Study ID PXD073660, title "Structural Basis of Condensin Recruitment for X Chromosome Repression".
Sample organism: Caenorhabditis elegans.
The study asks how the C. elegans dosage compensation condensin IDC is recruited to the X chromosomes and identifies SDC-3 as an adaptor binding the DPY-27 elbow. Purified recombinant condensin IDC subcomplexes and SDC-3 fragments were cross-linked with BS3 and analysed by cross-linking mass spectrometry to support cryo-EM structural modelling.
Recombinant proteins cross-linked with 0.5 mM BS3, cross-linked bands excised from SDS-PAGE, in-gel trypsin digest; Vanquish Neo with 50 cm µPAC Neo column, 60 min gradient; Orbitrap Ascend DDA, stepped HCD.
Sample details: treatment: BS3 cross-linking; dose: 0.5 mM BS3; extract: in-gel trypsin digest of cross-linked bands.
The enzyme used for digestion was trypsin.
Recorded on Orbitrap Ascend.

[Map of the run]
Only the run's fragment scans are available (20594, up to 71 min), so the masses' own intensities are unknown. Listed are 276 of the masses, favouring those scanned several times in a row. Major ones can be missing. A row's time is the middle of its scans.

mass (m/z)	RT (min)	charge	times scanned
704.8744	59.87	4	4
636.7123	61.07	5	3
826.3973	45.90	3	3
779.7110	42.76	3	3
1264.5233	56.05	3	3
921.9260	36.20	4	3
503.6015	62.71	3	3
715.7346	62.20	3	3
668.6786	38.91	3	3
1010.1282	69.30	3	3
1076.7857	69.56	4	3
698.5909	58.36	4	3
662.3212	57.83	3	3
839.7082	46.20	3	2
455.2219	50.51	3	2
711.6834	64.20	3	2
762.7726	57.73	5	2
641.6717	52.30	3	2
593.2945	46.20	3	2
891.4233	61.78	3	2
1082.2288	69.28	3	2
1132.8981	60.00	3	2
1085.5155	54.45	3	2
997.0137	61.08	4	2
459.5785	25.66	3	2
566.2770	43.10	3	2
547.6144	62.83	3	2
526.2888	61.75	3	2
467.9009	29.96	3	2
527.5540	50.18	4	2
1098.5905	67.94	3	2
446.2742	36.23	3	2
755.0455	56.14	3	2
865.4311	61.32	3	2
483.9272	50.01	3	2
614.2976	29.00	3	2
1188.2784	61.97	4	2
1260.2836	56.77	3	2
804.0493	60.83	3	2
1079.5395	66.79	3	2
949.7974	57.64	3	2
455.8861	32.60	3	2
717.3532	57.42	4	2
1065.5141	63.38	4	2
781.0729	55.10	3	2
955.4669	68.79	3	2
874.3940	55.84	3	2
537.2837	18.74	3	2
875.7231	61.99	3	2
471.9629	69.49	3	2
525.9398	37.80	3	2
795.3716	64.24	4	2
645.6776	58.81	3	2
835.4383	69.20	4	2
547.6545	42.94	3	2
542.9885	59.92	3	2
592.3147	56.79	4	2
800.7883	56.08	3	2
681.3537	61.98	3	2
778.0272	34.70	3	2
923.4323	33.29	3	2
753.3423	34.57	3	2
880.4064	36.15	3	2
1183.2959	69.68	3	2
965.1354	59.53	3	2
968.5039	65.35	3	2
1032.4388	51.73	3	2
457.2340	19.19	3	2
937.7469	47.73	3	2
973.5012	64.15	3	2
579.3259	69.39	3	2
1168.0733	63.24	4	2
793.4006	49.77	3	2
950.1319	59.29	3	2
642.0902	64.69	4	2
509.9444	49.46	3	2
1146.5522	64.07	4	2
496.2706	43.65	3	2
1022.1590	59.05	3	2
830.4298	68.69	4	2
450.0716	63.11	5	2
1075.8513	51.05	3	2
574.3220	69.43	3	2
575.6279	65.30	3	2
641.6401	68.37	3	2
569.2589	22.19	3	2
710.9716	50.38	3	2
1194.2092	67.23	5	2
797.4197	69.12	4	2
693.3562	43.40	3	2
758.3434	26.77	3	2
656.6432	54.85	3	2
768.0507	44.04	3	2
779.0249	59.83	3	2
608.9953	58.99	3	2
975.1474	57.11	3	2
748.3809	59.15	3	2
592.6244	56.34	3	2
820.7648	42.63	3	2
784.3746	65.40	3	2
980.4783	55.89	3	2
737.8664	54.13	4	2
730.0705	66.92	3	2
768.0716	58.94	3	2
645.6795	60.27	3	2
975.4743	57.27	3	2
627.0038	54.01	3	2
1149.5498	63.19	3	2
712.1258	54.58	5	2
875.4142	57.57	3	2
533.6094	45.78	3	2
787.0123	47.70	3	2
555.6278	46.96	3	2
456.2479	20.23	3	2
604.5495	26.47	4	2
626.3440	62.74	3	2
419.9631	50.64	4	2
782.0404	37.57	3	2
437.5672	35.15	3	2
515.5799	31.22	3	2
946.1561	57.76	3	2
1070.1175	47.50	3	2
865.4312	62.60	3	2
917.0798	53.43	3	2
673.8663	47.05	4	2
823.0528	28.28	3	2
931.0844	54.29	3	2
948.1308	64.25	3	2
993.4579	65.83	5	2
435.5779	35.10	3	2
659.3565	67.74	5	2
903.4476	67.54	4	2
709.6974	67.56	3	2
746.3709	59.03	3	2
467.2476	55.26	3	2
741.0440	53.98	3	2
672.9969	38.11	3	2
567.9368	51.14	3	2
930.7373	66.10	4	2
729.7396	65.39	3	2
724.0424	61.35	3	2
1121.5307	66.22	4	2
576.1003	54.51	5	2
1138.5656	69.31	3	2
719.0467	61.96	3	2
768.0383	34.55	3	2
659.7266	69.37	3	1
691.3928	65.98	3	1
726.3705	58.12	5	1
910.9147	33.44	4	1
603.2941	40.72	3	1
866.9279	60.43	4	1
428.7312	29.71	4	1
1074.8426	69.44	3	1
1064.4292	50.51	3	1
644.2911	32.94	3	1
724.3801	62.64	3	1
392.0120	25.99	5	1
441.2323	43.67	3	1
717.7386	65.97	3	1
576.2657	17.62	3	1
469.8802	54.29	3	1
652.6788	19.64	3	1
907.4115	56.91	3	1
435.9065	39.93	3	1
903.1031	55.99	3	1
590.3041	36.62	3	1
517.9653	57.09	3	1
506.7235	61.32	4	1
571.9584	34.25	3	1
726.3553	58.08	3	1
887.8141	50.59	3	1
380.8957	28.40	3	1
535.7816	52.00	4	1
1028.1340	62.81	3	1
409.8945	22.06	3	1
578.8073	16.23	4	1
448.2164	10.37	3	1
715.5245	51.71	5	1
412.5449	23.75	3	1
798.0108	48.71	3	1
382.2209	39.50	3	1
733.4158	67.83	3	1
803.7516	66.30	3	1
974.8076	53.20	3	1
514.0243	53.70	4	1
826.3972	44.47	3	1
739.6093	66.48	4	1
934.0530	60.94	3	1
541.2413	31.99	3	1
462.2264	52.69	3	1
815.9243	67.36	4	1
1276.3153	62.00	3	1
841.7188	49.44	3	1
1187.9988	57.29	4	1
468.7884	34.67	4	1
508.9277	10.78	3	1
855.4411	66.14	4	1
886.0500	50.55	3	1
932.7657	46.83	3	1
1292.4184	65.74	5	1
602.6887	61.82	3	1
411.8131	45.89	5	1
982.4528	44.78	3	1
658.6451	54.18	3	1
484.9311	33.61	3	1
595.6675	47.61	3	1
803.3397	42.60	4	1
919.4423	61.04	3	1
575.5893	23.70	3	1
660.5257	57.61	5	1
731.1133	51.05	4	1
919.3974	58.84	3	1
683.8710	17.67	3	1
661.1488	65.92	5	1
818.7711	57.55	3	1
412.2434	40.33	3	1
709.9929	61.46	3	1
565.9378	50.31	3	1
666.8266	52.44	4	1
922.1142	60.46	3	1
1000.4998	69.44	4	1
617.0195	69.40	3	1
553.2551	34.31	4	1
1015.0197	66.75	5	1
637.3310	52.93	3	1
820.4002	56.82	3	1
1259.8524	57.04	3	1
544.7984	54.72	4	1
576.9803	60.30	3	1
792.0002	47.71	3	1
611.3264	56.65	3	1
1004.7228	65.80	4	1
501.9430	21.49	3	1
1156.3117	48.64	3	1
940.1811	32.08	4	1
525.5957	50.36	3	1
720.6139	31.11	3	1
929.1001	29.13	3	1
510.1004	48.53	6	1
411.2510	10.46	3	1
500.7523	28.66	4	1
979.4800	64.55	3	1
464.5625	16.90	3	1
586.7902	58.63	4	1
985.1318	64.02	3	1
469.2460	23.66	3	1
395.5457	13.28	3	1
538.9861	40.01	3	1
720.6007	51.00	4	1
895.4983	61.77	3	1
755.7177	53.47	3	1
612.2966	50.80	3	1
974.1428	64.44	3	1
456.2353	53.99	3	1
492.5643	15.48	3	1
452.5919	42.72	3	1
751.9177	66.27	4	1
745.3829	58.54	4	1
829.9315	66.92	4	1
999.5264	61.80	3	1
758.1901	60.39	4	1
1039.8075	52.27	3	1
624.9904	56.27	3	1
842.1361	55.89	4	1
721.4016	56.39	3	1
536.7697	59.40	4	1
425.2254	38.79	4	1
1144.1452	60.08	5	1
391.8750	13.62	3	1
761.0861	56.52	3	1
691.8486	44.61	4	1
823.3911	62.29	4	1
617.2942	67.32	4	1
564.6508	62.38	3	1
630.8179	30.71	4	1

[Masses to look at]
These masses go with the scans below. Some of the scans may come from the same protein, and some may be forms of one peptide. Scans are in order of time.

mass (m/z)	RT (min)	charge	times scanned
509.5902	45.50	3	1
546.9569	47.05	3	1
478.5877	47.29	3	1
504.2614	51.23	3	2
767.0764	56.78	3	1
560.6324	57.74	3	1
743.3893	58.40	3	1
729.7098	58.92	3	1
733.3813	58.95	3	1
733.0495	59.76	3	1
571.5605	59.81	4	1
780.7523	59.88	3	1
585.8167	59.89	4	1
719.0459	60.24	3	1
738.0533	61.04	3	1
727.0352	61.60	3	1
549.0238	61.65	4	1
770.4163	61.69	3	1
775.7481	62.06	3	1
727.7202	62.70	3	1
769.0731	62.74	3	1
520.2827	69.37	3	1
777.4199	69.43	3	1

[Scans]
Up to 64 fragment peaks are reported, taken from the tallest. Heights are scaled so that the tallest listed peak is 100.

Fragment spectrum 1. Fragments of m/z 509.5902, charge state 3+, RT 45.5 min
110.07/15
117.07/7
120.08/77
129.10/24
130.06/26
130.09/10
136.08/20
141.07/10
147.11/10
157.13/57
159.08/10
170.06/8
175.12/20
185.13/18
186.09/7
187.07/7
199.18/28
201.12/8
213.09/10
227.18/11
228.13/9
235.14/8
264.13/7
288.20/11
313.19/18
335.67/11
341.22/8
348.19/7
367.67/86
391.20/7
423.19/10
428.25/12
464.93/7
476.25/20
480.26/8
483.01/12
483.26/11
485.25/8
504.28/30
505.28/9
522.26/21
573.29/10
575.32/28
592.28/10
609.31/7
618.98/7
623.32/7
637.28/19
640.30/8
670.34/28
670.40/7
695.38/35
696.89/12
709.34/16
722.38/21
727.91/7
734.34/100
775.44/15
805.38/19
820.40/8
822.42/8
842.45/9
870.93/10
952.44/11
Proposed sequence: AIQYVFAPDVM(ox)EK
Conf.: secure
Protein: Condensin complex subunit 1 (dpy-28, Q9U2M1)
Ions assigned:
120.08: immonium F
129.10: y1-H2O
130.09: y1-NH3
136.08: immonium Y
147.11: y1
157.13: a2
185.13: b2
213.09: int PD
313.19: b3
335.67: y6-CH4SO^2
367.67: y6^2
391.20: int QYV
423.19: y3
476.25: b4
504.28: int IQYV
522.26: y4
573.29: y5-CH4SO
575.32: b5
637.28: y5
670.34: y6-CH4SO
722.38: b6
734.34: y6
805.38: y7
952.44: y8

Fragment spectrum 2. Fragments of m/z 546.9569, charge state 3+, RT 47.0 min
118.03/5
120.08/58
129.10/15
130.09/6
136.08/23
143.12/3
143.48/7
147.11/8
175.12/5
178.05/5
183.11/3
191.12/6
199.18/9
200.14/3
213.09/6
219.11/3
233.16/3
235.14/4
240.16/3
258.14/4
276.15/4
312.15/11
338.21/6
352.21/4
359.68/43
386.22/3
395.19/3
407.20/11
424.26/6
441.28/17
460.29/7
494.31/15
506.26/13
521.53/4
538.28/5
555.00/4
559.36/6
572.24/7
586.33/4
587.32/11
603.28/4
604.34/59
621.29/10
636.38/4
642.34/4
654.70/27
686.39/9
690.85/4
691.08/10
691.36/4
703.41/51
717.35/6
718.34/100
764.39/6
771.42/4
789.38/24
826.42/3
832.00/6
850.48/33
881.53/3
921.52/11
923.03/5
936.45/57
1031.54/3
Proposed sequence: KAIQYVFAPDVMEK
Conf.: secure
Protein: Condensin complex subunit 1 (dpy-28, Q9U2M1)
Ions assigned:
120.08: immonium F
129.10: y1-H2O
130.09: y1-NH3
136.08: immonium Y
147.11: y1
183.11: b2-NH3
191.12: int FA-CO
200.14: b2
213.09: int PD
219.11: int FA
258.14: y2-H2O
276.15: y2
312.15: int PDV
352.21: b6^2
359.68: y6^2
395.19: y7^2
407.20: y3
424.26: b4-NH3
441.28: b4
506.26: y4
572.24: int PDVME
586.33: b5-H2O
587.32: b5-NH3
603.28: y5-H2O
604.34: b5
621.29: y5
686.39: b6-NH3
703.41: b6
718.34: y6
789.38: y7
850.48: b7
921.52: b8
936.45: y8

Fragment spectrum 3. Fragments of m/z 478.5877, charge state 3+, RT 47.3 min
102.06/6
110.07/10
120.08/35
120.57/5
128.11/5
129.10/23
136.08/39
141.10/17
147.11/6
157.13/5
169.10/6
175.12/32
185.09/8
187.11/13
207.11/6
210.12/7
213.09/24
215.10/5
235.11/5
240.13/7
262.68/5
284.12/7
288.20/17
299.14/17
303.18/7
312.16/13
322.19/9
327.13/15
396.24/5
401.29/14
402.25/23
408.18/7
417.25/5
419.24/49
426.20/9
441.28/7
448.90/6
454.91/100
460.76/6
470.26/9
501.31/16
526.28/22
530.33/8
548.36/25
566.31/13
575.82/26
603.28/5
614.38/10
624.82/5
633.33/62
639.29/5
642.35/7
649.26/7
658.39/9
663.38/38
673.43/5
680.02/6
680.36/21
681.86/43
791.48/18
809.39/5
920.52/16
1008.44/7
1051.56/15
Proposed sequence: APDVMEKDFLLR
Conf.: secure
Protein: Condensin complex subunit 1 (dpy-28, Q9U2M1)
Ions assigned:
102.06: immonium E
120.08: immonium F
141.10: a2
169.10: b2
175.12: y1
185.09: int PD-CO
187.11: int DV-CO
213.09: int PD
215.10: int DV
284.12: b3
288.20: y2
312.16: int PDV
396.24: y6^2
401.29: y3
454.91: y11^3
460.76: y7^2
526.28: y8^2
548.36: y4
575.82: y9^2
624.82: y10-NH3^2
633.33: y10^2
663.38: y5
681.86: y11^2
791.48: y6
920.52: y7
1051.56: y8

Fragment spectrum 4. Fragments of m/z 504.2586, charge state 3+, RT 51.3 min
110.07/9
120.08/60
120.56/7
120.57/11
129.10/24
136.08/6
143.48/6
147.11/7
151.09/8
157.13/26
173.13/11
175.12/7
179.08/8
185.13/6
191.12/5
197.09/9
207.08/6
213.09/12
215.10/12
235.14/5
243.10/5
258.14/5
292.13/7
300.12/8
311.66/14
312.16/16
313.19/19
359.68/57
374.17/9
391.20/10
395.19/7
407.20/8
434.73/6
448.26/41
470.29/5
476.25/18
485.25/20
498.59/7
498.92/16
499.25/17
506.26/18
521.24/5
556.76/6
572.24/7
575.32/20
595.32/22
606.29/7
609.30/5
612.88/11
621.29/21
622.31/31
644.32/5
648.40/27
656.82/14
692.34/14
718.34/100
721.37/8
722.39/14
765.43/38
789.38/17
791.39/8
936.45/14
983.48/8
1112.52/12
Compared with scan 1, the neutral mass is about 15.99 Da lighter. Recurring here: that scan's b2, b3, b4, b5, b6 and y1. Moved by the same mass, divided by the ion's charge: that scan's y3 to 407.20, y4 to 506.26, y5 to 621.29, y6 to 718.34, y6^2 to 359.68.
Proposed sequence: AIQYVFAPDVMEK
Conf.: secure
Protein: Condensin complex subunit 1 (dpy-28, Q9U2M1)
Ions assigned:
120.08: immonium F
129.10: y1-H2O
136.08: immonium Y
147.11: y1
157.13: a2
185.13: b2
213.09: int PD
215.10: int DV
258.14: y2-H2O
292.13: int QY
312.16: int PDV
313.19: b3
359.68: y6^2
391.20: int QYV
395.19: y7^2
407.20: y3
448.26: a4
476.25: b4
506.26: y4
572.24: int PDVME
575.32: b5
621.29: y5
718.34: y6
722.39: b6
789.38: y7
936.45: y8

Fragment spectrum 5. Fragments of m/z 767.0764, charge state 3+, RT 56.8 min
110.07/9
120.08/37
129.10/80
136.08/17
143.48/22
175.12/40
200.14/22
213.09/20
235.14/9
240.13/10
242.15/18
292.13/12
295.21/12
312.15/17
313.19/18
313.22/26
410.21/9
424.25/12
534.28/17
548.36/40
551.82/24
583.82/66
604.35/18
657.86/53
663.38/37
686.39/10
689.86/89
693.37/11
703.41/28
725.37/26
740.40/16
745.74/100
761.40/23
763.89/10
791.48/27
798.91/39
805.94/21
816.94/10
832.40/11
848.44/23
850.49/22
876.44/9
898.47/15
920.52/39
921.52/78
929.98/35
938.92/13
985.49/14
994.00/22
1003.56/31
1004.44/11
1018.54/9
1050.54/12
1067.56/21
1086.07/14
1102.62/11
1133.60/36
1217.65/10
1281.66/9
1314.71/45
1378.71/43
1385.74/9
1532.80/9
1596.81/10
Relative to scan 2, the neutral mass is about 660.36 Da heavier. The peaks in common include scan 2's b2, b5, b6, b7 and b8. Moved by the same mass, divided by the ion's charge: scan 2's y3 to 1067.56 (y8 here), y5 to 1281.66 (y10 here), y6 to 1378.71 (y11 here), y6^2 to 689.86 (y11^2 here), y7^2 to 725.37 (y12^2 here).
Proposed sequence: KAIQYVFAPDVM(ox)EKDFLLR
Conf.: secure
Protein: Condensin complex subunit 1 (dpy-28, Q9U2M1)
Ions assigned:
120.08: immonium F
136.08: immonium Y
175.12: y1
200.14: b2
213.09: int PD
242.15: int IQ
292.13: int QY
295.21: b3-H2O
312.15: int PDV
313.19: int AIQ
313.22: b3
410.21: int YVF
424.25: b4-NH3
534.28: y8^2
548.36: y4
551.82: y9-CH4SO^2
583.82: y9^2
604.35: b5
657.86: y11-CH4SO^2
663.38: y5
686.39: b6-NH3
689.86: y11^2
693.37: y12-CH4SO^2
703.41: b6
725.37: y12^2
745.74: p-CH4SO^3
761.40: p-NH3^3
791.48: y6
798.91: y13^2
848.44: y14^2
850.49: b7
876.44: b15^2
920.52: y7
921.52: b8
929.98: y15^2
985.49: y16-NH3^2
994.00: y16^2
1003.56: y8-CH4SO
1018.54: y17-CH4SO^2
1050.54: y17^2
1067.56: y8
1086.07: y18^2
1102.62: y9-CH4SO
1133.60: b10
1217.65: y10-CH4SO
1281.66: y10
1314.71: y11-CH4SO
1378.71: y11
1385.74: y12-CH4SO
1532.80: y13-CH4SO
1596.81: y13

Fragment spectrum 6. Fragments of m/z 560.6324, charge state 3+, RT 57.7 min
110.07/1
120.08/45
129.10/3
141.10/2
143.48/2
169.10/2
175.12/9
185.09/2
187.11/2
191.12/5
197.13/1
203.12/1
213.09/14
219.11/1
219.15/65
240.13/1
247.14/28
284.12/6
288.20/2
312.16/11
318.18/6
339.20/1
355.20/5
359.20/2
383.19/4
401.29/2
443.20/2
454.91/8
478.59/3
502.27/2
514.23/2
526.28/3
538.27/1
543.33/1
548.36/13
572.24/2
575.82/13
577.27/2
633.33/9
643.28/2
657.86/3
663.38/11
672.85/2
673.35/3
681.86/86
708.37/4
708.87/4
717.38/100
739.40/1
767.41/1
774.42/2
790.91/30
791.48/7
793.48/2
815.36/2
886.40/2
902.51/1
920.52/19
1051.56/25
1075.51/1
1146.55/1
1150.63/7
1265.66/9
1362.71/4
Against scan 3, the neutral mass is about 246.13 Da heavier. Recurring here: scan 3's y6, y7, y8, y8^2, y9^2, y10^2, y11^2 and y11^3.
Proposed sequence: VFAPDVMEKDFLLR
Conf.: secure
Protein: Condensin complex subunit 1 (dpy-28, Q9U2M1)
Ions assigned:
120.08: immonium F
141.10: int AP-CO
169.10: int AP
175.12: y1
185.09: int PD-CO
191.12: int FA-CO
213.09: int PD
219.11: int FA
219.15: a2
247.14: b2
284.12: int APD
288.20: y2
312.16: int PDV
318.18: b3
383.19: int APDV
401.29: y3
443.20: int PDVM
454.91: y11^3
478.59: y12^3
526.28: y8^2
548.36: y4
572.24: int PDVME
575.82: y9^2
633.33: y10^2
663.38: y5
672.85: y11-H2O^2
673.35: y11-NH3^2
681.86: y11^2
708.37: y12-H2O^2
708.87: y12-H2O^2 isotope
717.38: y12^2
790.91: y13^2
791.48: y6
902.51: y7-H2O
920.52: y7
1051.56: y8
1150.63: y9
1265.66: y10
1362.71: y11

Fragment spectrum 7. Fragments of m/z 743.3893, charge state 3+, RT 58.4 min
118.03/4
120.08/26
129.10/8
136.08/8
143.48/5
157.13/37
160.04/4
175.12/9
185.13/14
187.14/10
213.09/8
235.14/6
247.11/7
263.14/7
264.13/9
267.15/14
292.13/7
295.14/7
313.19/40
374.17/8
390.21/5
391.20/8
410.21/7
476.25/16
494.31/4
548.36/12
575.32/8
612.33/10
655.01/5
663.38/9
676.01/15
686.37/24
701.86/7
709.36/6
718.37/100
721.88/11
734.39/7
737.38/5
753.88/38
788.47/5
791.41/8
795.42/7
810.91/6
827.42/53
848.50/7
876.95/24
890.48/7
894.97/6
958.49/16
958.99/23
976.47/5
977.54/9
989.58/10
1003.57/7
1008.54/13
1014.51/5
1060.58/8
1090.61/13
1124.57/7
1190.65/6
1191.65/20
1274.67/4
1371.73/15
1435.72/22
Relative to scan 5, this peptide measures about 71.06 Da lighter. Recurring here: that scan's y1, y4 and y5. Moved by the same mass, divided by the ion's charge: that scan's y16^2 to 958.49 (y15^2 here).
Proposed sequence: AIQYVFAPDVM(ox)EK(cam)DFLLR
Conf.: probable
Protein: Condensin complex subunit 1 (dpy-28, Q9U2M1)
Ions assigned:
120.08: immonium F
136.08: immonium Y
157.13: a2
175.12: y1
185.13: b2
213.09: int PD
235.14: int YV-CO
263.14: int YV
264.13: int QY-CO
292.13: int QY
313.19: b3
391.20: int QYV
410.21: int YVF
476.25: b4
548.36: y4
575.32: b5
612.33: y9^2
663.38: y5
686.37: y11-CH4SO^2
709.36: y11-H2O^2
718.37: y11^2
721.88: y12-CH4SO^2
737.38: p-H2O^3
753.88: y12^2
795.42: y13-CH4SO^2
827.42: y13^2
848.50: y6
876.95: y14^2
890.48: b8
958.49: y15^2
958.99: y15^2 isotope
977.54: y7
1060.58: y8-CH4SO
1124.57: y8
1274.67: y10-CH4SO
1371.73: y11-CH4SO
1435.72: y11

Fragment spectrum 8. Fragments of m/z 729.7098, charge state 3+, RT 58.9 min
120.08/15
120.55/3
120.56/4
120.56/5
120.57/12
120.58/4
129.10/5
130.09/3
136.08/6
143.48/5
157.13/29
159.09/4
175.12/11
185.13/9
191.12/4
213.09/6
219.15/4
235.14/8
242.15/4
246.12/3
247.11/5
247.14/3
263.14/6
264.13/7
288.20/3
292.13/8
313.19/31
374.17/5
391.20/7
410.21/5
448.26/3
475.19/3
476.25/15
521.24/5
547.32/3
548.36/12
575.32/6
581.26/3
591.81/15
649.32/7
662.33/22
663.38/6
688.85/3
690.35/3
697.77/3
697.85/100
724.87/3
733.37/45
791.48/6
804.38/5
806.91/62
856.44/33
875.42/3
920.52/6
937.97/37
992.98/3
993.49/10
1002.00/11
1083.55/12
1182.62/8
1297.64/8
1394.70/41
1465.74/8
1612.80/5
Relative to scan 7, the neutral mass is about 41.04 Da lighter. Shared peaks include that scan's b2, b3, b4, b5, y1, y4 and y5. Moved by the same mass, divided by the ion's charge: that scan's y8 to 1083.55, y9^2 to 591.81, y11 to 1394.70, y11^2 to 697.85, y12^2 to 733.37.
Proposed sequence: AIQYVFAPDVM(diox)EKDFLLR
Conf.: probable
Protein: Condensin complex subunit 1 (dpy-28, Q9U2M1)
Ions assigned:
120.08: immonium F
136.08: immonium Y
157.13: a2
175.12: y1
185.13: b2
213.09: int PD
219.15: int VF-CO
235.14: int YV-CO
242.15: int IQ
247.14: int VF
263.14: int YV
264.13: int QY-CO
288.20: y2
292.13: int QY
313.19: b3
391.20: int QYV
410.21: int YVF
448.26: a4
475.19: int PDVM(diox)
476.25: b4
547.32: a5
548.36: y4
575.32: b5
591.81: y9^2
649.32: y10^2
663.38: y5
688.85: y11-H2O^2
697.85: y11^2
733.37: y12^2
791.48: y6
806.91: y13^2
856.44: y14^2
920.52: y7
937.97: y15^2
993.49: y16-NH3^2
1002.00: y16^2
1083.55: y8
1182.62: y9
1297.64: y10
1394.70: y11
1465.74: y12
1612.80: y13

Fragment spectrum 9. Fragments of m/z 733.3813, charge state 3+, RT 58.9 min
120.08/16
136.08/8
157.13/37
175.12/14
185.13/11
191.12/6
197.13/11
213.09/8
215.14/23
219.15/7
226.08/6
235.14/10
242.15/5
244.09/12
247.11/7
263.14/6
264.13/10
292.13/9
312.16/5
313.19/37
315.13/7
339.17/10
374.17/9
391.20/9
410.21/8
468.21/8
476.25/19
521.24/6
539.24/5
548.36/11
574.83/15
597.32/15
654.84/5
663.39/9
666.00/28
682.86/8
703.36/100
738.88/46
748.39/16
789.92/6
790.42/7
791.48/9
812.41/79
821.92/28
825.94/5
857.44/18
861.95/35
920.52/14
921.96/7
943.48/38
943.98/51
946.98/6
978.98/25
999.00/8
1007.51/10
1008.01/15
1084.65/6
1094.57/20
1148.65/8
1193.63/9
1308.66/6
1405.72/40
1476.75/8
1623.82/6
Proposed sequence: no peptide assigned

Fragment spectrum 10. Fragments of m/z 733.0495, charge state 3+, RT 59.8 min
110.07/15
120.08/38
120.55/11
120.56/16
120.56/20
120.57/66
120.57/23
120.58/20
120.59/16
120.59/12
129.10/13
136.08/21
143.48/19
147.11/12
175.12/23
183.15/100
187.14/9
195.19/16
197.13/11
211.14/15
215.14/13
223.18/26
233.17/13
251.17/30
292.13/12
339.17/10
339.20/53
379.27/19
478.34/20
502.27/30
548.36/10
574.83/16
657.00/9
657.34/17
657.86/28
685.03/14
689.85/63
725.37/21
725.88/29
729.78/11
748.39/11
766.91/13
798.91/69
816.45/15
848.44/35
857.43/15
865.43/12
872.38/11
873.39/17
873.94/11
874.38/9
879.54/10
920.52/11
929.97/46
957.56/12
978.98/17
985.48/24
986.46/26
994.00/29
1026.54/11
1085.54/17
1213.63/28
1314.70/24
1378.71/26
Against scan 5, the neutral mass is about 102.08 Da lighter. The peaks in common include scan 5's y7, y11, y11^2, y12^2, y13^2, y14^2, y15^2 and y16^2. Moved by the same mass: scan 5's b3 to 211.14 (b2 here), b5 to 502.27 (b4 here), b7 to 748.39 (b6 here).
Proposed sequence: (+26)-AIQYVFAPDVM(ox)EKDFLLR
Conf.: favoured
Protein: Condensin complex subunit 1 (dpy-28, Q9U2M1), if the peptide is right
Ions assigned:
120.08: immonium F
136.08: immonium Y
175.12: y1
183.15: a2
211.14: b2
292.13: int QY
339.20: b3
502.27: b4
548.36: y4
657.86: y11-CH4SO^2
689.85: y11^2
725.37: y12^2
725.88: y12^2 isotope
748.39: b6
766.91: y13-CH4SO^2
798.91: y13^2
816.45: y14-CH4SO^2
848.44: y14^2
920.52: y7
929.97: y15^2
985.48: y16-NH3^2
994.00: y16^2
1213.63: b11-CH4SO
1314.70: y11-CH4SO
1378.71: y11

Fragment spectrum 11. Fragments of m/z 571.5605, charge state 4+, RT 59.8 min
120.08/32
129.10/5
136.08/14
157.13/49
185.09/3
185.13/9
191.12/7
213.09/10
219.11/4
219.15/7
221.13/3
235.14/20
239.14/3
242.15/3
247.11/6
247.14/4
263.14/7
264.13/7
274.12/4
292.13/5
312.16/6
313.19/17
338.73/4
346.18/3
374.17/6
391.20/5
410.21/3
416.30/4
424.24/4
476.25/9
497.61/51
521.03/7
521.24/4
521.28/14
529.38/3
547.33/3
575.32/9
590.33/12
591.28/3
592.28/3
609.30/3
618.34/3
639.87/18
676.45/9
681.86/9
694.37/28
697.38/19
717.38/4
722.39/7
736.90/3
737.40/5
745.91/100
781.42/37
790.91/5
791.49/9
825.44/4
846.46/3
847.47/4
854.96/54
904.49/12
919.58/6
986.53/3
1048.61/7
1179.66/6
Proposed sequence: not identified

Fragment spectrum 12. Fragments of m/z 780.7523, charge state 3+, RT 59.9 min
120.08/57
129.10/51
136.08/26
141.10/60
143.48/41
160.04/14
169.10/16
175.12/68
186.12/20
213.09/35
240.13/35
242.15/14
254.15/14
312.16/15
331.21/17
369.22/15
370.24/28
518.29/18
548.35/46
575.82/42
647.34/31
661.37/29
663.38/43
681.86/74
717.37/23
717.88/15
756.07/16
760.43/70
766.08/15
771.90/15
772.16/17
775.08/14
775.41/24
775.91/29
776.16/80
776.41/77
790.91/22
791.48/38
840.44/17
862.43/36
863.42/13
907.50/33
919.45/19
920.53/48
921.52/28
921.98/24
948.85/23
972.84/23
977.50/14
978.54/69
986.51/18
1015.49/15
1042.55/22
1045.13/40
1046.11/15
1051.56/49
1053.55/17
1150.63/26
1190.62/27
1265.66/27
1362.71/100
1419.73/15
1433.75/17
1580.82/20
Compared with scan 5, the neutral mass is about 41.03 Da heavier. Recurring here: scan 5's y1, y4, y5, y6 and y7.
Proposed sequence: K(cam)AIQYVFAPDVMEKDFLLR
Conf.: uncertain
Could also be: (cam)-KAIQYVFAPDVMEKDFLLR - outside chance
The site of the modification is ambiguous.
Protein: Condensin complex subunit 1 (dpy-28, Q9U2M1)
Ions assigned for the first candidate:
120.08: b2-H2O^2
136.08: immonium Y
141.10: int AP-CO
169.10: int AP
175.12: y1
213.09: int PD
240.13: b2-NH3
242.15: int IQ
312.16: int PDV
370.24: b3
548.35: y4
575.82: y9^2
661.37: b5
663.38: y5
681.86: y11^2
760.43: b6
775.08: p-NH3^3
775.41: p-NH3^3 isotope
790.91: y13^2
791.48: y6
840.44: y14^2
907.50: b7
920.53: y7
921.98: y15^2
977.50: y16-NH3^2
978.54: b8
1042.55: y17^2
1051.56: y8
1150.63: y9
1190.62: b10
1265.66: y10
1362.71: y11
1433.75: y12
1580.82: y13

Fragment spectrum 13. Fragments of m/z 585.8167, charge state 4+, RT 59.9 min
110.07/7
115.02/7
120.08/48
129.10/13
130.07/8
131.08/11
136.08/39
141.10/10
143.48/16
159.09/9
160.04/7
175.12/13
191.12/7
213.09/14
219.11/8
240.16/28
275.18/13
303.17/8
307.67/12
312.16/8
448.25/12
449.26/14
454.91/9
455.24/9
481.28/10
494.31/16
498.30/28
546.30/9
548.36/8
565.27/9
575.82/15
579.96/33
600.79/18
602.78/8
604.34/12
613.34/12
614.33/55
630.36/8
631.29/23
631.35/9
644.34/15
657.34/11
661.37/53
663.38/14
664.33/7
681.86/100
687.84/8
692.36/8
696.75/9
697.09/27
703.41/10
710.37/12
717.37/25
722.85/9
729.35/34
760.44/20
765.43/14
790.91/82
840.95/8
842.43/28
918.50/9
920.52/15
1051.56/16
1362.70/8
Proposed sequence: K(cam)AIQYVFAPDVMEKDFLLR
Conf.: outside chance
Could also be: (cam)-KAIQYVFAPDVMEKDFLLR - outside chance
The site of the modification is ambiguous.
Protein: Condensin complex subunit 1 (dpy-28, Q9U2M1), if the peptide is right
Ions assigned for the first candidate:
120.08: b2-H2O^2
136.08: immonium Y
175.12: y1
191.12: int FA-CO
213.09: int PD
219.11: int FA
312.16: int PDV
454.91: y11^3
455.24: y11^3 isotope
481.28: b4-NH3
498.30: b4
548.36: y4
575.82: y9^2
644.34: b5-NH3
661.37: b5
663.38: y5
681.86: y11^2
717.37: y12^2
760.44: b6
790.91: y13^2
920.52: y7
1051.56: y8
1362.70: y11

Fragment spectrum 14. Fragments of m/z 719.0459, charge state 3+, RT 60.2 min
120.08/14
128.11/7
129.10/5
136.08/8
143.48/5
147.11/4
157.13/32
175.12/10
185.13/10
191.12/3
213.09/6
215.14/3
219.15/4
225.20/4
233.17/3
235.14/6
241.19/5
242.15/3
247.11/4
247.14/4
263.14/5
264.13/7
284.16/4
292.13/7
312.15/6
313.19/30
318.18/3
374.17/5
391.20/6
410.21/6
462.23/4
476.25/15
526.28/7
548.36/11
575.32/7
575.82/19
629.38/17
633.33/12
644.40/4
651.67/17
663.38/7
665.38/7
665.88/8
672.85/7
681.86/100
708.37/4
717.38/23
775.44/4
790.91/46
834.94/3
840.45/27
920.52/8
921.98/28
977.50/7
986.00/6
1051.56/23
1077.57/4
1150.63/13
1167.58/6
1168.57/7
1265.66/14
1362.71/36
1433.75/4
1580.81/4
Compared with scan 8, this peptide measures about 31.99 Da lighter. Recurring here: scan 8's b2, b3, b4, b5, y1, y4, y5 and y7. Moved by the same mass, divided by the ion's charge: that scan's y8 to 1051.56, y9 to 1150.63, y9^2 to 575.82, y10 to 1265.66, y10^2 to 633.33.
Proposed sequence: AIQYVFAPDVMEKDFLLR
Conf.: secure
Protein: Condensin complex subunit 1 (dpy-28, Q9U2M1)
Ions assigned:
120.08: immonium F
136.08: immonium Y
157.13: a2
175.12: y1
185.13: b2
213.09: int PD
219.15: int VF-CO
235.14: int YV-CO
242.15: int IQ
247.14: int VF
263.14: int YV
264.13: int QY-CO
292.13: int QY
312.15: int PDV
313.19: b3
318.18: int VFA
391.20: int QYV
410.21: int YVF
476.25: b4
526.28: y8^2
548.36: y4
575.32: b5
575.82: y9^2
633.33: y10^2
663.38: y5
672.85: y11-H2O^2
681.86: y11^2
708.37: y12-H2O^2
717.38: y12^2
790.91: y13^2
840.45: y14^2
920.52: y7
921.98: y15^2
977.50: y16-NH3^2
986.00: y16^2
1051.56: y8
1150.63: y9
1265.66: y10
1362.71: y11
1433.75: y12
1580.81: y13

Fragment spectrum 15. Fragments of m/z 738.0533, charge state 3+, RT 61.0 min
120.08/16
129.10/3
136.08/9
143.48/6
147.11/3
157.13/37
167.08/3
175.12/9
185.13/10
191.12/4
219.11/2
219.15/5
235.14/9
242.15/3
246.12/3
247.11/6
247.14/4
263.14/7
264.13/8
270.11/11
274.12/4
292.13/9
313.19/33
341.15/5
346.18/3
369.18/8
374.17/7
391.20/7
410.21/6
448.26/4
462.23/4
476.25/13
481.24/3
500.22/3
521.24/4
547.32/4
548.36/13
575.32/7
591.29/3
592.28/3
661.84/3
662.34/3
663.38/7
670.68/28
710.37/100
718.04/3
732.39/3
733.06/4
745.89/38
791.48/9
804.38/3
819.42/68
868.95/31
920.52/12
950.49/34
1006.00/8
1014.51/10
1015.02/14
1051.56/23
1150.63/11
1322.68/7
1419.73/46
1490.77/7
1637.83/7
Against scan 14, the neutral mass is about 57.02 Da heavier. Recurring here: scan 14's b4, b5, y1, y4, y5, y7, y8 and y9. Shifted by that mass, divided by the ion's charge: scan 14's y10 to 1322.68, y10^2 to 661.84, y11 to 1419.73, y11^2 to 710.37, y12 to 1490.77.
Proposed sequence: AIQYVFAPD(cam)VMEKDFLLR
Conf.: probable
Protein: Condensin complex subunit 1 (dpy-28, Q9U2M1)
Ions assigned:
120.08: immonium F
136.08: immonium Y
157.13: a2
175.12: y1
185.13: b2
191.12: int FA-CO
219.11: int FA
219.15: int VF-CO
235.14: int YV-CO
242.15: int IQ
247.14: int VF
263.14: int YV
264.13: int QY-CO
270.11: int PD(cam)
292.13: int QY
313.19: b3
341.15: int APD(cam)
369.18: int PD(cam)V
391.20: int QYV
410.21: int YVF
448.26: a4
476.25: b4
481.24: int YVFA
500.22: int PD(cam)VM
547.32: a5
548.36: y4
575.32: b5
661.84: y10^2
662.34: y10^2 isotope
663.38: y5
710.37: y11^2
745.89: y12^2
791.48: y6
819.42: y13^2
868.95: y14^2
920.52: y7
950.49: y15^2
1006.00: y16-NH3^2
1014.51: y16^2
1015.02: y16^2 isotope
1051.56: y8
1150.63: y9
1322.68: y10
1419.73: y11
1490.77: y12
1637.83: y13

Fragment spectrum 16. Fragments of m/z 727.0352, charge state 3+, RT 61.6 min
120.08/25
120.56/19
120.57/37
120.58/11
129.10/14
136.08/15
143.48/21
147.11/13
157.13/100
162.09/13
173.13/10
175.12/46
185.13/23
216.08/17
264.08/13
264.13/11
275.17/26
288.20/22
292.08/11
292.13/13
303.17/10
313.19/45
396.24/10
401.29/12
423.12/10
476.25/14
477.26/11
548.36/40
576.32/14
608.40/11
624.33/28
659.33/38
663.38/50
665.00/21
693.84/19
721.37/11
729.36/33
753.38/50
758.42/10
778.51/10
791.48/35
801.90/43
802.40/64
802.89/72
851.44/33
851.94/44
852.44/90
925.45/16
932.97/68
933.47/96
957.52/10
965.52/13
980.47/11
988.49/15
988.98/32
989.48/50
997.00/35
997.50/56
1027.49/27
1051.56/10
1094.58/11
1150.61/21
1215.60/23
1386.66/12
Against scan 14, the neutral mass is about 23.97 Da heavier. Shared peaks include that scan's b2, b3, b4, y1, y4, y5, y8 and y9. Moved by the same mass, divided by the ion's charge: scan 14's y11 to 1386.66, y11^2 to 693.84, y12^2 to 729.36, y13^2 to 802.89.
Proposed sequence: AIQYVFAPDVMEKDFLLR, carrying an aluminium ion in place of three protons (+23.958 Da) at an undetermined site
Conf.: probable
Protein: Condensin complex subunit 1 (dpy-28, Q9U2M1)
Ions assigned:
120.08: immonium F
136.08: immonium Y
157.13: a2
175.12: y1
185.13: b2
264.13: int QY-CO
288.20: y2
292.13: int QY
313.19: b3
396.24: y6^2
401.29: y3
476.25: b4
548.36: y4
663.38: y5
693.84: y11^2
721.37: p-NH3^3
729.36: y12^2
791.48: y6
802.89: y13^2
925.45: y15-NH3^2
988.98: y16-H2O^2
989.48: y16-NH3^2
1051.56: y8
1150.61: y9
1386.66: y11

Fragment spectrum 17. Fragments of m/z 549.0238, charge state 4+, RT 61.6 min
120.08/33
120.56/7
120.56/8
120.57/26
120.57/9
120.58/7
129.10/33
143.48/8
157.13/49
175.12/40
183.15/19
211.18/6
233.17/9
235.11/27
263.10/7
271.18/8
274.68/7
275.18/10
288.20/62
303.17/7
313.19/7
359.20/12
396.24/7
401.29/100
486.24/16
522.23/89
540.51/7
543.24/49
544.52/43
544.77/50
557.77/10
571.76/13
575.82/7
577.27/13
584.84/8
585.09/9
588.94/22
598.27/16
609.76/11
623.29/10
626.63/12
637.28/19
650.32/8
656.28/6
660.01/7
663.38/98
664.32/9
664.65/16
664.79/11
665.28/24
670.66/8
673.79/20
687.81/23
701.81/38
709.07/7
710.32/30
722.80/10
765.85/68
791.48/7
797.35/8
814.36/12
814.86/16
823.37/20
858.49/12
Proposed sequence: AIQYVFAPDVMEKDFLLR with a calcium ion in place of two protons (+37.947 Da); the site is not settled
Conf.: uncertain
Protein: Condensin complex subunit 1 (dpy-28, Q9U2M1), if the peptide is right
Ions assigned:
120.08: immonium F
157.13: a2
175.12: y1
235.11: int DF-CO
263.10: int DF
271.18: y2-NH3
274.68: y4^2
288.20: y2
313.19: b3
396.24: y6^2
401.29: y3
544.52: p-H2O^4
544.77: p-NH3^4
575.82: y9^2
663.38: y5
765.85: b13^2
791.48: y6
814.36: b14-H2O^2
814.86: b14-H2O^2 isotope
823.37: b14^2

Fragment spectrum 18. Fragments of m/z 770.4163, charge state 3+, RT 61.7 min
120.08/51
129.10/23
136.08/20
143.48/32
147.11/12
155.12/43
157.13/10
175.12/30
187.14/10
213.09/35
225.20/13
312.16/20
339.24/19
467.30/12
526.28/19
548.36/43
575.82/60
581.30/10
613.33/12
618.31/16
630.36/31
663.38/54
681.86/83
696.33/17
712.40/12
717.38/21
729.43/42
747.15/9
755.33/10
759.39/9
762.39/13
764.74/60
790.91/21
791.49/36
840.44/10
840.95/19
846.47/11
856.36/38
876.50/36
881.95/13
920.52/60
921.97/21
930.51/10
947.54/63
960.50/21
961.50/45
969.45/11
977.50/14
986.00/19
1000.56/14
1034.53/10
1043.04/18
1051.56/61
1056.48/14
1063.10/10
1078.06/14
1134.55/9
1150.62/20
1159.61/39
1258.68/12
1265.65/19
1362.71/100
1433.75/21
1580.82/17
Relative to scan 5, this peptide measures about 10.02 Da heavier. Recurring here: that scan's y1, y4, y5 and y7.
Proposed sequence: (+26)-KAIQYVFAPDVMEKDFLLR
Conf.: probable
Protein: Condensin complex subunit 1 (dpy-28, Q9U2M1)
Ions assigned:
120.08: immonium F
136.08: immonium Y
155.12: b1
175.12: y1
213.09: int PD
312.16: int PDV
339.24: b3
467.30: b4
526.28: y8^2
548.36: y4
575.82: y9^2
613.33: b5-NH3
630.36: b5
663.38: y5
681.86: y11^2
712.40: b6-NH3
717.38: y12^2
729.43: b6
764.74: p-NH3^3
790.91: y13^2
840.44: y14^2
840.95: y14^2 isotope
876.50: b7
920.52: y7
921.97: y15^2
930.51: b8-NH3
947.54: b8
977.50: y16-NH3^2
986.00: y16^2
1034.53: y8-NH3
1051.56: y8
1078.06: y18^2
1150.62: y9
1159.61: b10
1258.68: b11
1265.65: y10
1362.71: y11
1433.75: y12
1580.82: y13

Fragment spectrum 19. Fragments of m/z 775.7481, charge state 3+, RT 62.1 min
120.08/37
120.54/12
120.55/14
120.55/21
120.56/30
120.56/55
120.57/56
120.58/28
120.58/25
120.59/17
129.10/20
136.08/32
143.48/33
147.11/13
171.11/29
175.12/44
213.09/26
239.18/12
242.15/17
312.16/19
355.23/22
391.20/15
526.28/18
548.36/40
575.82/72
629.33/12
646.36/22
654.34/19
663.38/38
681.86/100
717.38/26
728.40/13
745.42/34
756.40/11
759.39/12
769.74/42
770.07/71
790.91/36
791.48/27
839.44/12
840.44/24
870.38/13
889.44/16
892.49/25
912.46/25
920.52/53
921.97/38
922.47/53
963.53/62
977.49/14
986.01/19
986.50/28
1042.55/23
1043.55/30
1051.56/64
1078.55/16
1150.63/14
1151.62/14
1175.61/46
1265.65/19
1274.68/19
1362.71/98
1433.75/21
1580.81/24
Compared with scan 18, this peptide measures about 16.00 Da heavier. Recurring here: that scan's y11^2, y12, y12^2, y13, y13^2, y14^2, y15^2 and y16^2. Moved by the same mass: scan 18's b1 to 171.11, b3 to 355.23, b5 to 646.36, b6 to 745.42, b7 to 892.49.
Proposed sequence: (ac)-KAIQYVFAPDVMEKDFLLR
Conf.: favoured
Protein: Condensin complex subunit 1 (dpy-28, Q9U2M1), if the peptide is right
Ions assigned:
120.08: immonium F
136.08: immonium Y
171.11: b1
175.12: y1
213.09: int PD
242.15: b2
312.16: int PDV
355.23: b3
391.20: int QYV
526.28: y8^2
548.36: y4
575.82: y9^2
629.33: b5-NH3
646.36: b5
663.38: y5
681.86: y11^2
717.38: y12^2
728.40: b6-NH3
745.42: b6
769.74: p-H2O^3
770.07: p-NH3^3
790.91: y13^2
791.48: y6
840.44: y14^2
889.44: b15^2
892.49: b7
920.52: y7
921.97: y15^2
922.47: y15^2 isotope
963.53: b8
977.49: y16-NH3^2
986.01: y16^2
986.50: y16^2 isotope
1042.55: y17^2
1043.55: b9-NH3
1051.56: y8
1150.63: y9
1175.61: b10
1265.65: y10
1274.68: b11
1362.71: y11
1433.75: y12
1580.81: y13

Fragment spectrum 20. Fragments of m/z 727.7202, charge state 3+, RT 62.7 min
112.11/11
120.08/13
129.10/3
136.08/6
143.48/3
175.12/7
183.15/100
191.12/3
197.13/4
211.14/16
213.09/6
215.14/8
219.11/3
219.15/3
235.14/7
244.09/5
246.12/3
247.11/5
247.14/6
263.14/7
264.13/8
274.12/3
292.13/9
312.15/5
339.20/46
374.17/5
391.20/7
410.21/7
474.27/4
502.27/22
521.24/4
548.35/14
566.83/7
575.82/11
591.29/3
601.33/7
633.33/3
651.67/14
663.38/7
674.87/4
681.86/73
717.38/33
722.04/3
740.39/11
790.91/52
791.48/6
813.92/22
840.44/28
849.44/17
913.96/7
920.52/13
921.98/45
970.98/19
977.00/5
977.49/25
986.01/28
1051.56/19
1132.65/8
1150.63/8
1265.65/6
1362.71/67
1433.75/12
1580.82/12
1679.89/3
Against scan 14, the neutral mass is about 26.02 Da heavier. Recurring here: scan 14's y11^2, y12, y12^2, y13, y13^2, y14^2, y15^2 and y16^2. Moved by the same mass: scan 14's b3 to 339.20, b4 to 502.27, b5 to 601.33.
Proposed sequence: (+26)-AIQYVFAPDVMEKDFLLR
Conf.: probable
Protein: Condensin complex subunit 1 (dpy-28, Q9U2M1)
Ions assigned:
120.08: immonium F
136.08: immonium Y
175.12: y1
183.15: a2
191.12: int FA-CO
211.14: b2
213.09: int PD
219.11: int FA
219.15: int VF-CO
235.14: int YV-CO
247.14: int VF
263.14: int YV
264.13: int QY-CO
292.13: int QY
312.15: int PDV
339.20: b3
391.20: int QYV
410.21: int YVF
474.27: a4
502.27: b4
548.35: y4
575.82: y9^2
601.33: b5
633.33: y10^2
663.38: y5
681.86: y11^2
717.38: y12^2
722.04: p-NH3^3
790.91: y13^2
791.48: y6
840.44: y14^2
920.52: y7
921.98: y15^2
977.00: y16-H2O^2
977.49: y16-NH3^2
986.01: y16^2
1051.56: y8
1150.63: y9
1265.65: y10
1362.71: y11
1433.75: y12
1580.82: y13
1679.89: y14

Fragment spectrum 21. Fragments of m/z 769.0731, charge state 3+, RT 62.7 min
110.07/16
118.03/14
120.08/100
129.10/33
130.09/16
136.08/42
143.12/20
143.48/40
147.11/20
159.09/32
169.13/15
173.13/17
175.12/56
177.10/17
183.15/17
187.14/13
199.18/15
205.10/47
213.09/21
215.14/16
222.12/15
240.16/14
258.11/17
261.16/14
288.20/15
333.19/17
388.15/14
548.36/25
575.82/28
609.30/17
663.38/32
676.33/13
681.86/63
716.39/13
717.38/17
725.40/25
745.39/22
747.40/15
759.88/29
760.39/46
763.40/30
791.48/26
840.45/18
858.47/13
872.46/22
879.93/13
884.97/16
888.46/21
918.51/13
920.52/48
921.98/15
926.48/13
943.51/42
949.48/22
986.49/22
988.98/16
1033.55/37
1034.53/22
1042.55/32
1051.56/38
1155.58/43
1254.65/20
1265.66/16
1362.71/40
Proposed sequence: unassigned

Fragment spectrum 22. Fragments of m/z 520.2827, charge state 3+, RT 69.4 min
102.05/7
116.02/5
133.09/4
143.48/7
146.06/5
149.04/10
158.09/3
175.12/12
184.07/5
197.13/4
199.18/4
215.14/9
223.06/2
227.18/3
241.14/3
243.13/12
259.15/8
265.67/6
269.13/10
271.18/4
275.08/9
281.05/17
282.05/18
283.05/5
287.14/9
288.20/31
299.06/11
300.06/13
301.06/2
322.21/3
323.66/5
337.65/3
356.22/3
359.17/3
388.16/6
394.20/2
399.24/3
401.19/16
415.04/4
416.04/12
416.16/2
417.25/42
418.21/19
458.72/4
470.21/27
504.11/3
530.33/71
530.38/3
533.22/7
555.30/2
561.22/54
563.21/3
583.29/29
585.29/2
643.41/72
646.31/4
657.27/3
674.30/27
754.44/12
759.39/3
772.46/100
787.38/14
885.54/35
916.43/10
Proposed sequence: (ac)-MINC(cam)LLELLELR
Conf.: favoured
Protein: Condensin complex subunit 1 (dpy-28, Q9U2M1), if the peptide is right
Ions assigned:
102.05: immonium E
146.06: a1
158.09: y1-NH3
175.12: y1
199.18: int LL-CO
215.14: int LE-CO
227.18: int LL
243.13: int LE
259.15: a2
265.67: y4^2
269.13: b2-H2O
271.18: y2-NH3
275.08: int NC(cam)
287.14: b2
288.20: y2
322.21: y5^2
356.22: int LLE
388.16: int INC(cam)
399.24: y3-H2O
401.19: b3
417.25: y3
530.33: y4
533.22: a4
561.22: b4
643.41: y5
646.31: a5
657.27: b5-NH3
674.30: b5
754.44: y6-H2O
759.39: a6
772.46: y6
787.38: b6
885.54: y7
916.43: b7

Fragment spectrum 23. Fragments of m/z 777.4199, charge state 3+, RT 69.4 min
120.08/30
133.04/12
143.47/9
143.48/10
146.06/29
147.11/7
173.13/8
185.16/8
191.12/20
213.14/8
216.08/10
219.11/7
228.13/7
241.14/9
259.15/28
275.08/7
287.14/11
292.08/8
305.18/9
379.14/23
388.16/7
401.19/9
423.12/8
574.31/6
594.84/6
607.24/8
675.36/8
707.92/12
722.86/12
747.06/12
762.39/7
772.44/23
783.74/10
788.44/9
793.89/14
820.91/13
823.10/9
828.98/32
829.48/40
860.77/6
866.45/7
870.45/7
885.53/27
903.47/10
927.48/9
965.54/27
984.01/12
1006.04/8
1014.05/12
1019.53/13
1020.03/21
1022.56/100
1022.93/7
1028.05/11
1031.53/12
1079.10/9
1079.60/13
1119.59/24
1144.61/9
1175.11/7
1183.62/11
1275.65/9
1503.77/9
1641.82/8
Proposed sequence: (ac)-MINC(cam)LLELLELRVDTVAGTK
Conf.: favoured
Protein: Condensin complex subunit 1 (dpy-28, Q9U2M1), if the peptide is right
Ions assigned:
133.04: immonium C(cam)
146.06: a1
147.11: y1
228.13: int VAG
259.15: a2
287.14: b2
305.18: y3
388.16: int INC(cam)
401.19: b3
594.84: y11^2
707.92: y13^2
772.44: y14^2
828.98: y15^2
829.48: y15^2 isotope
885.53: y16^2
965.54: y17^2
1014.05: y18-NH3^2
1022.56: y18^2
1079.10: y19^2
1079.60: y19^2 isotope

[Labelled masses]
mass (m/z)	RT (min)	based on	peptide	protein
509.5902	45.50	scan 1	AIQYVFAPDVM(ox)EK	dpy-28
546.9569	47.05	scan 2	KAIQYVFAPDVMEK	dpy-28
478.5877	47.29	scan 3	APDVMEKDFLLR	dpy-28
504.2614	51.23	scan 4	AIQYVFAPDVMEK	dpy-28
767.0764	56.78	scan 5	KAIQYVFAPDVM(ox)EKDFLLR	dpy-28
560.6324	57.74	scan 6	VFAPDVMEKDFLLR	dpy-28
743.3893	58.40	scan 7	AIQYVFAPDVM(ox)EK(cam)DFLLR	dpy-28
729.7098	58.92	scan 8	AIQYVFAPDVM(diox)EKDFLLR	dpy-28
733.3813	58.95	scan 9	not assigned	-
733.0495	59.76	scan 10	(+26)-AIQYVFAPDVM(ox)EKDFLLR (uncertain)	dpy-28, if the peptide is right
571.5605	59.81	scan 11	not assigned	-
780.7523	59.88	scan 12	K(cam)AIQYVFAPDVMEKDFLLR (site uncertain)	dpy-28
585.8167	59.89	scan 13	K(cam)AIQYVFAPDVMEKDFLLR (only a guess)	dpy-28, if the peptide is right
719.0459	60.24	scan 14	AIQYVFAPDVMEKDFLLR	dpy-28
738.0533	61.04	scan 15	AIQYVFAPD(cam)VMEKDFLLR	dpy-28
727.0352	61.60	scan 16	AIQYVFAPDVMEKDFLLR, carrying an aluminium ion in place of three protons (+23.958 Da) at an undetermined site	dpy-28
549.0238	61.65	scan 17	AIQYVFAPDVMEKDFLLR and a calcium ion in place of two protons (+37.947 Da), position not fixed by the fragments (only a guess)	dpy-28, if the peptide is right
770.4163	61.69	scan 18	(+26)-KAIQYVFAPDVMEKDFLLR	dpy-28
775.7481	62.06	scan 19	(ac)-KAIQYVFAPDVMEKDFLLR (uncertain)	dpy-28, if the peptide is right
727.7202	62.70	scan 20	(+26)-AIQYVFAPDVMEKDFLLR	dpy-28
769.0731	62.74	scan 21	not assigned	-
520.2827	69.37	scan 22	(ac)-MINC(cam)LLELLELR (uncertain)	dpy-28, if the peptide is right
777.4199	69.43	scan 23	(ac)-MINC(cam)LLELLELRVDTVAGTK (uncertain)	dpy-28, if the peptide is right

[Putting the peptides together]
- Scans 1, 2, 3, 4, 5, 6, 7, 8, 12, 14, 15, 16, 18 and 20: 6 peptides of Condensin complex subunit 1 (dpy-28, Q9U2M1). These scans cover residues 229-247 of its 1499 residues. Scans 10, 13, 17, 19, 22 and 23 may belong here too.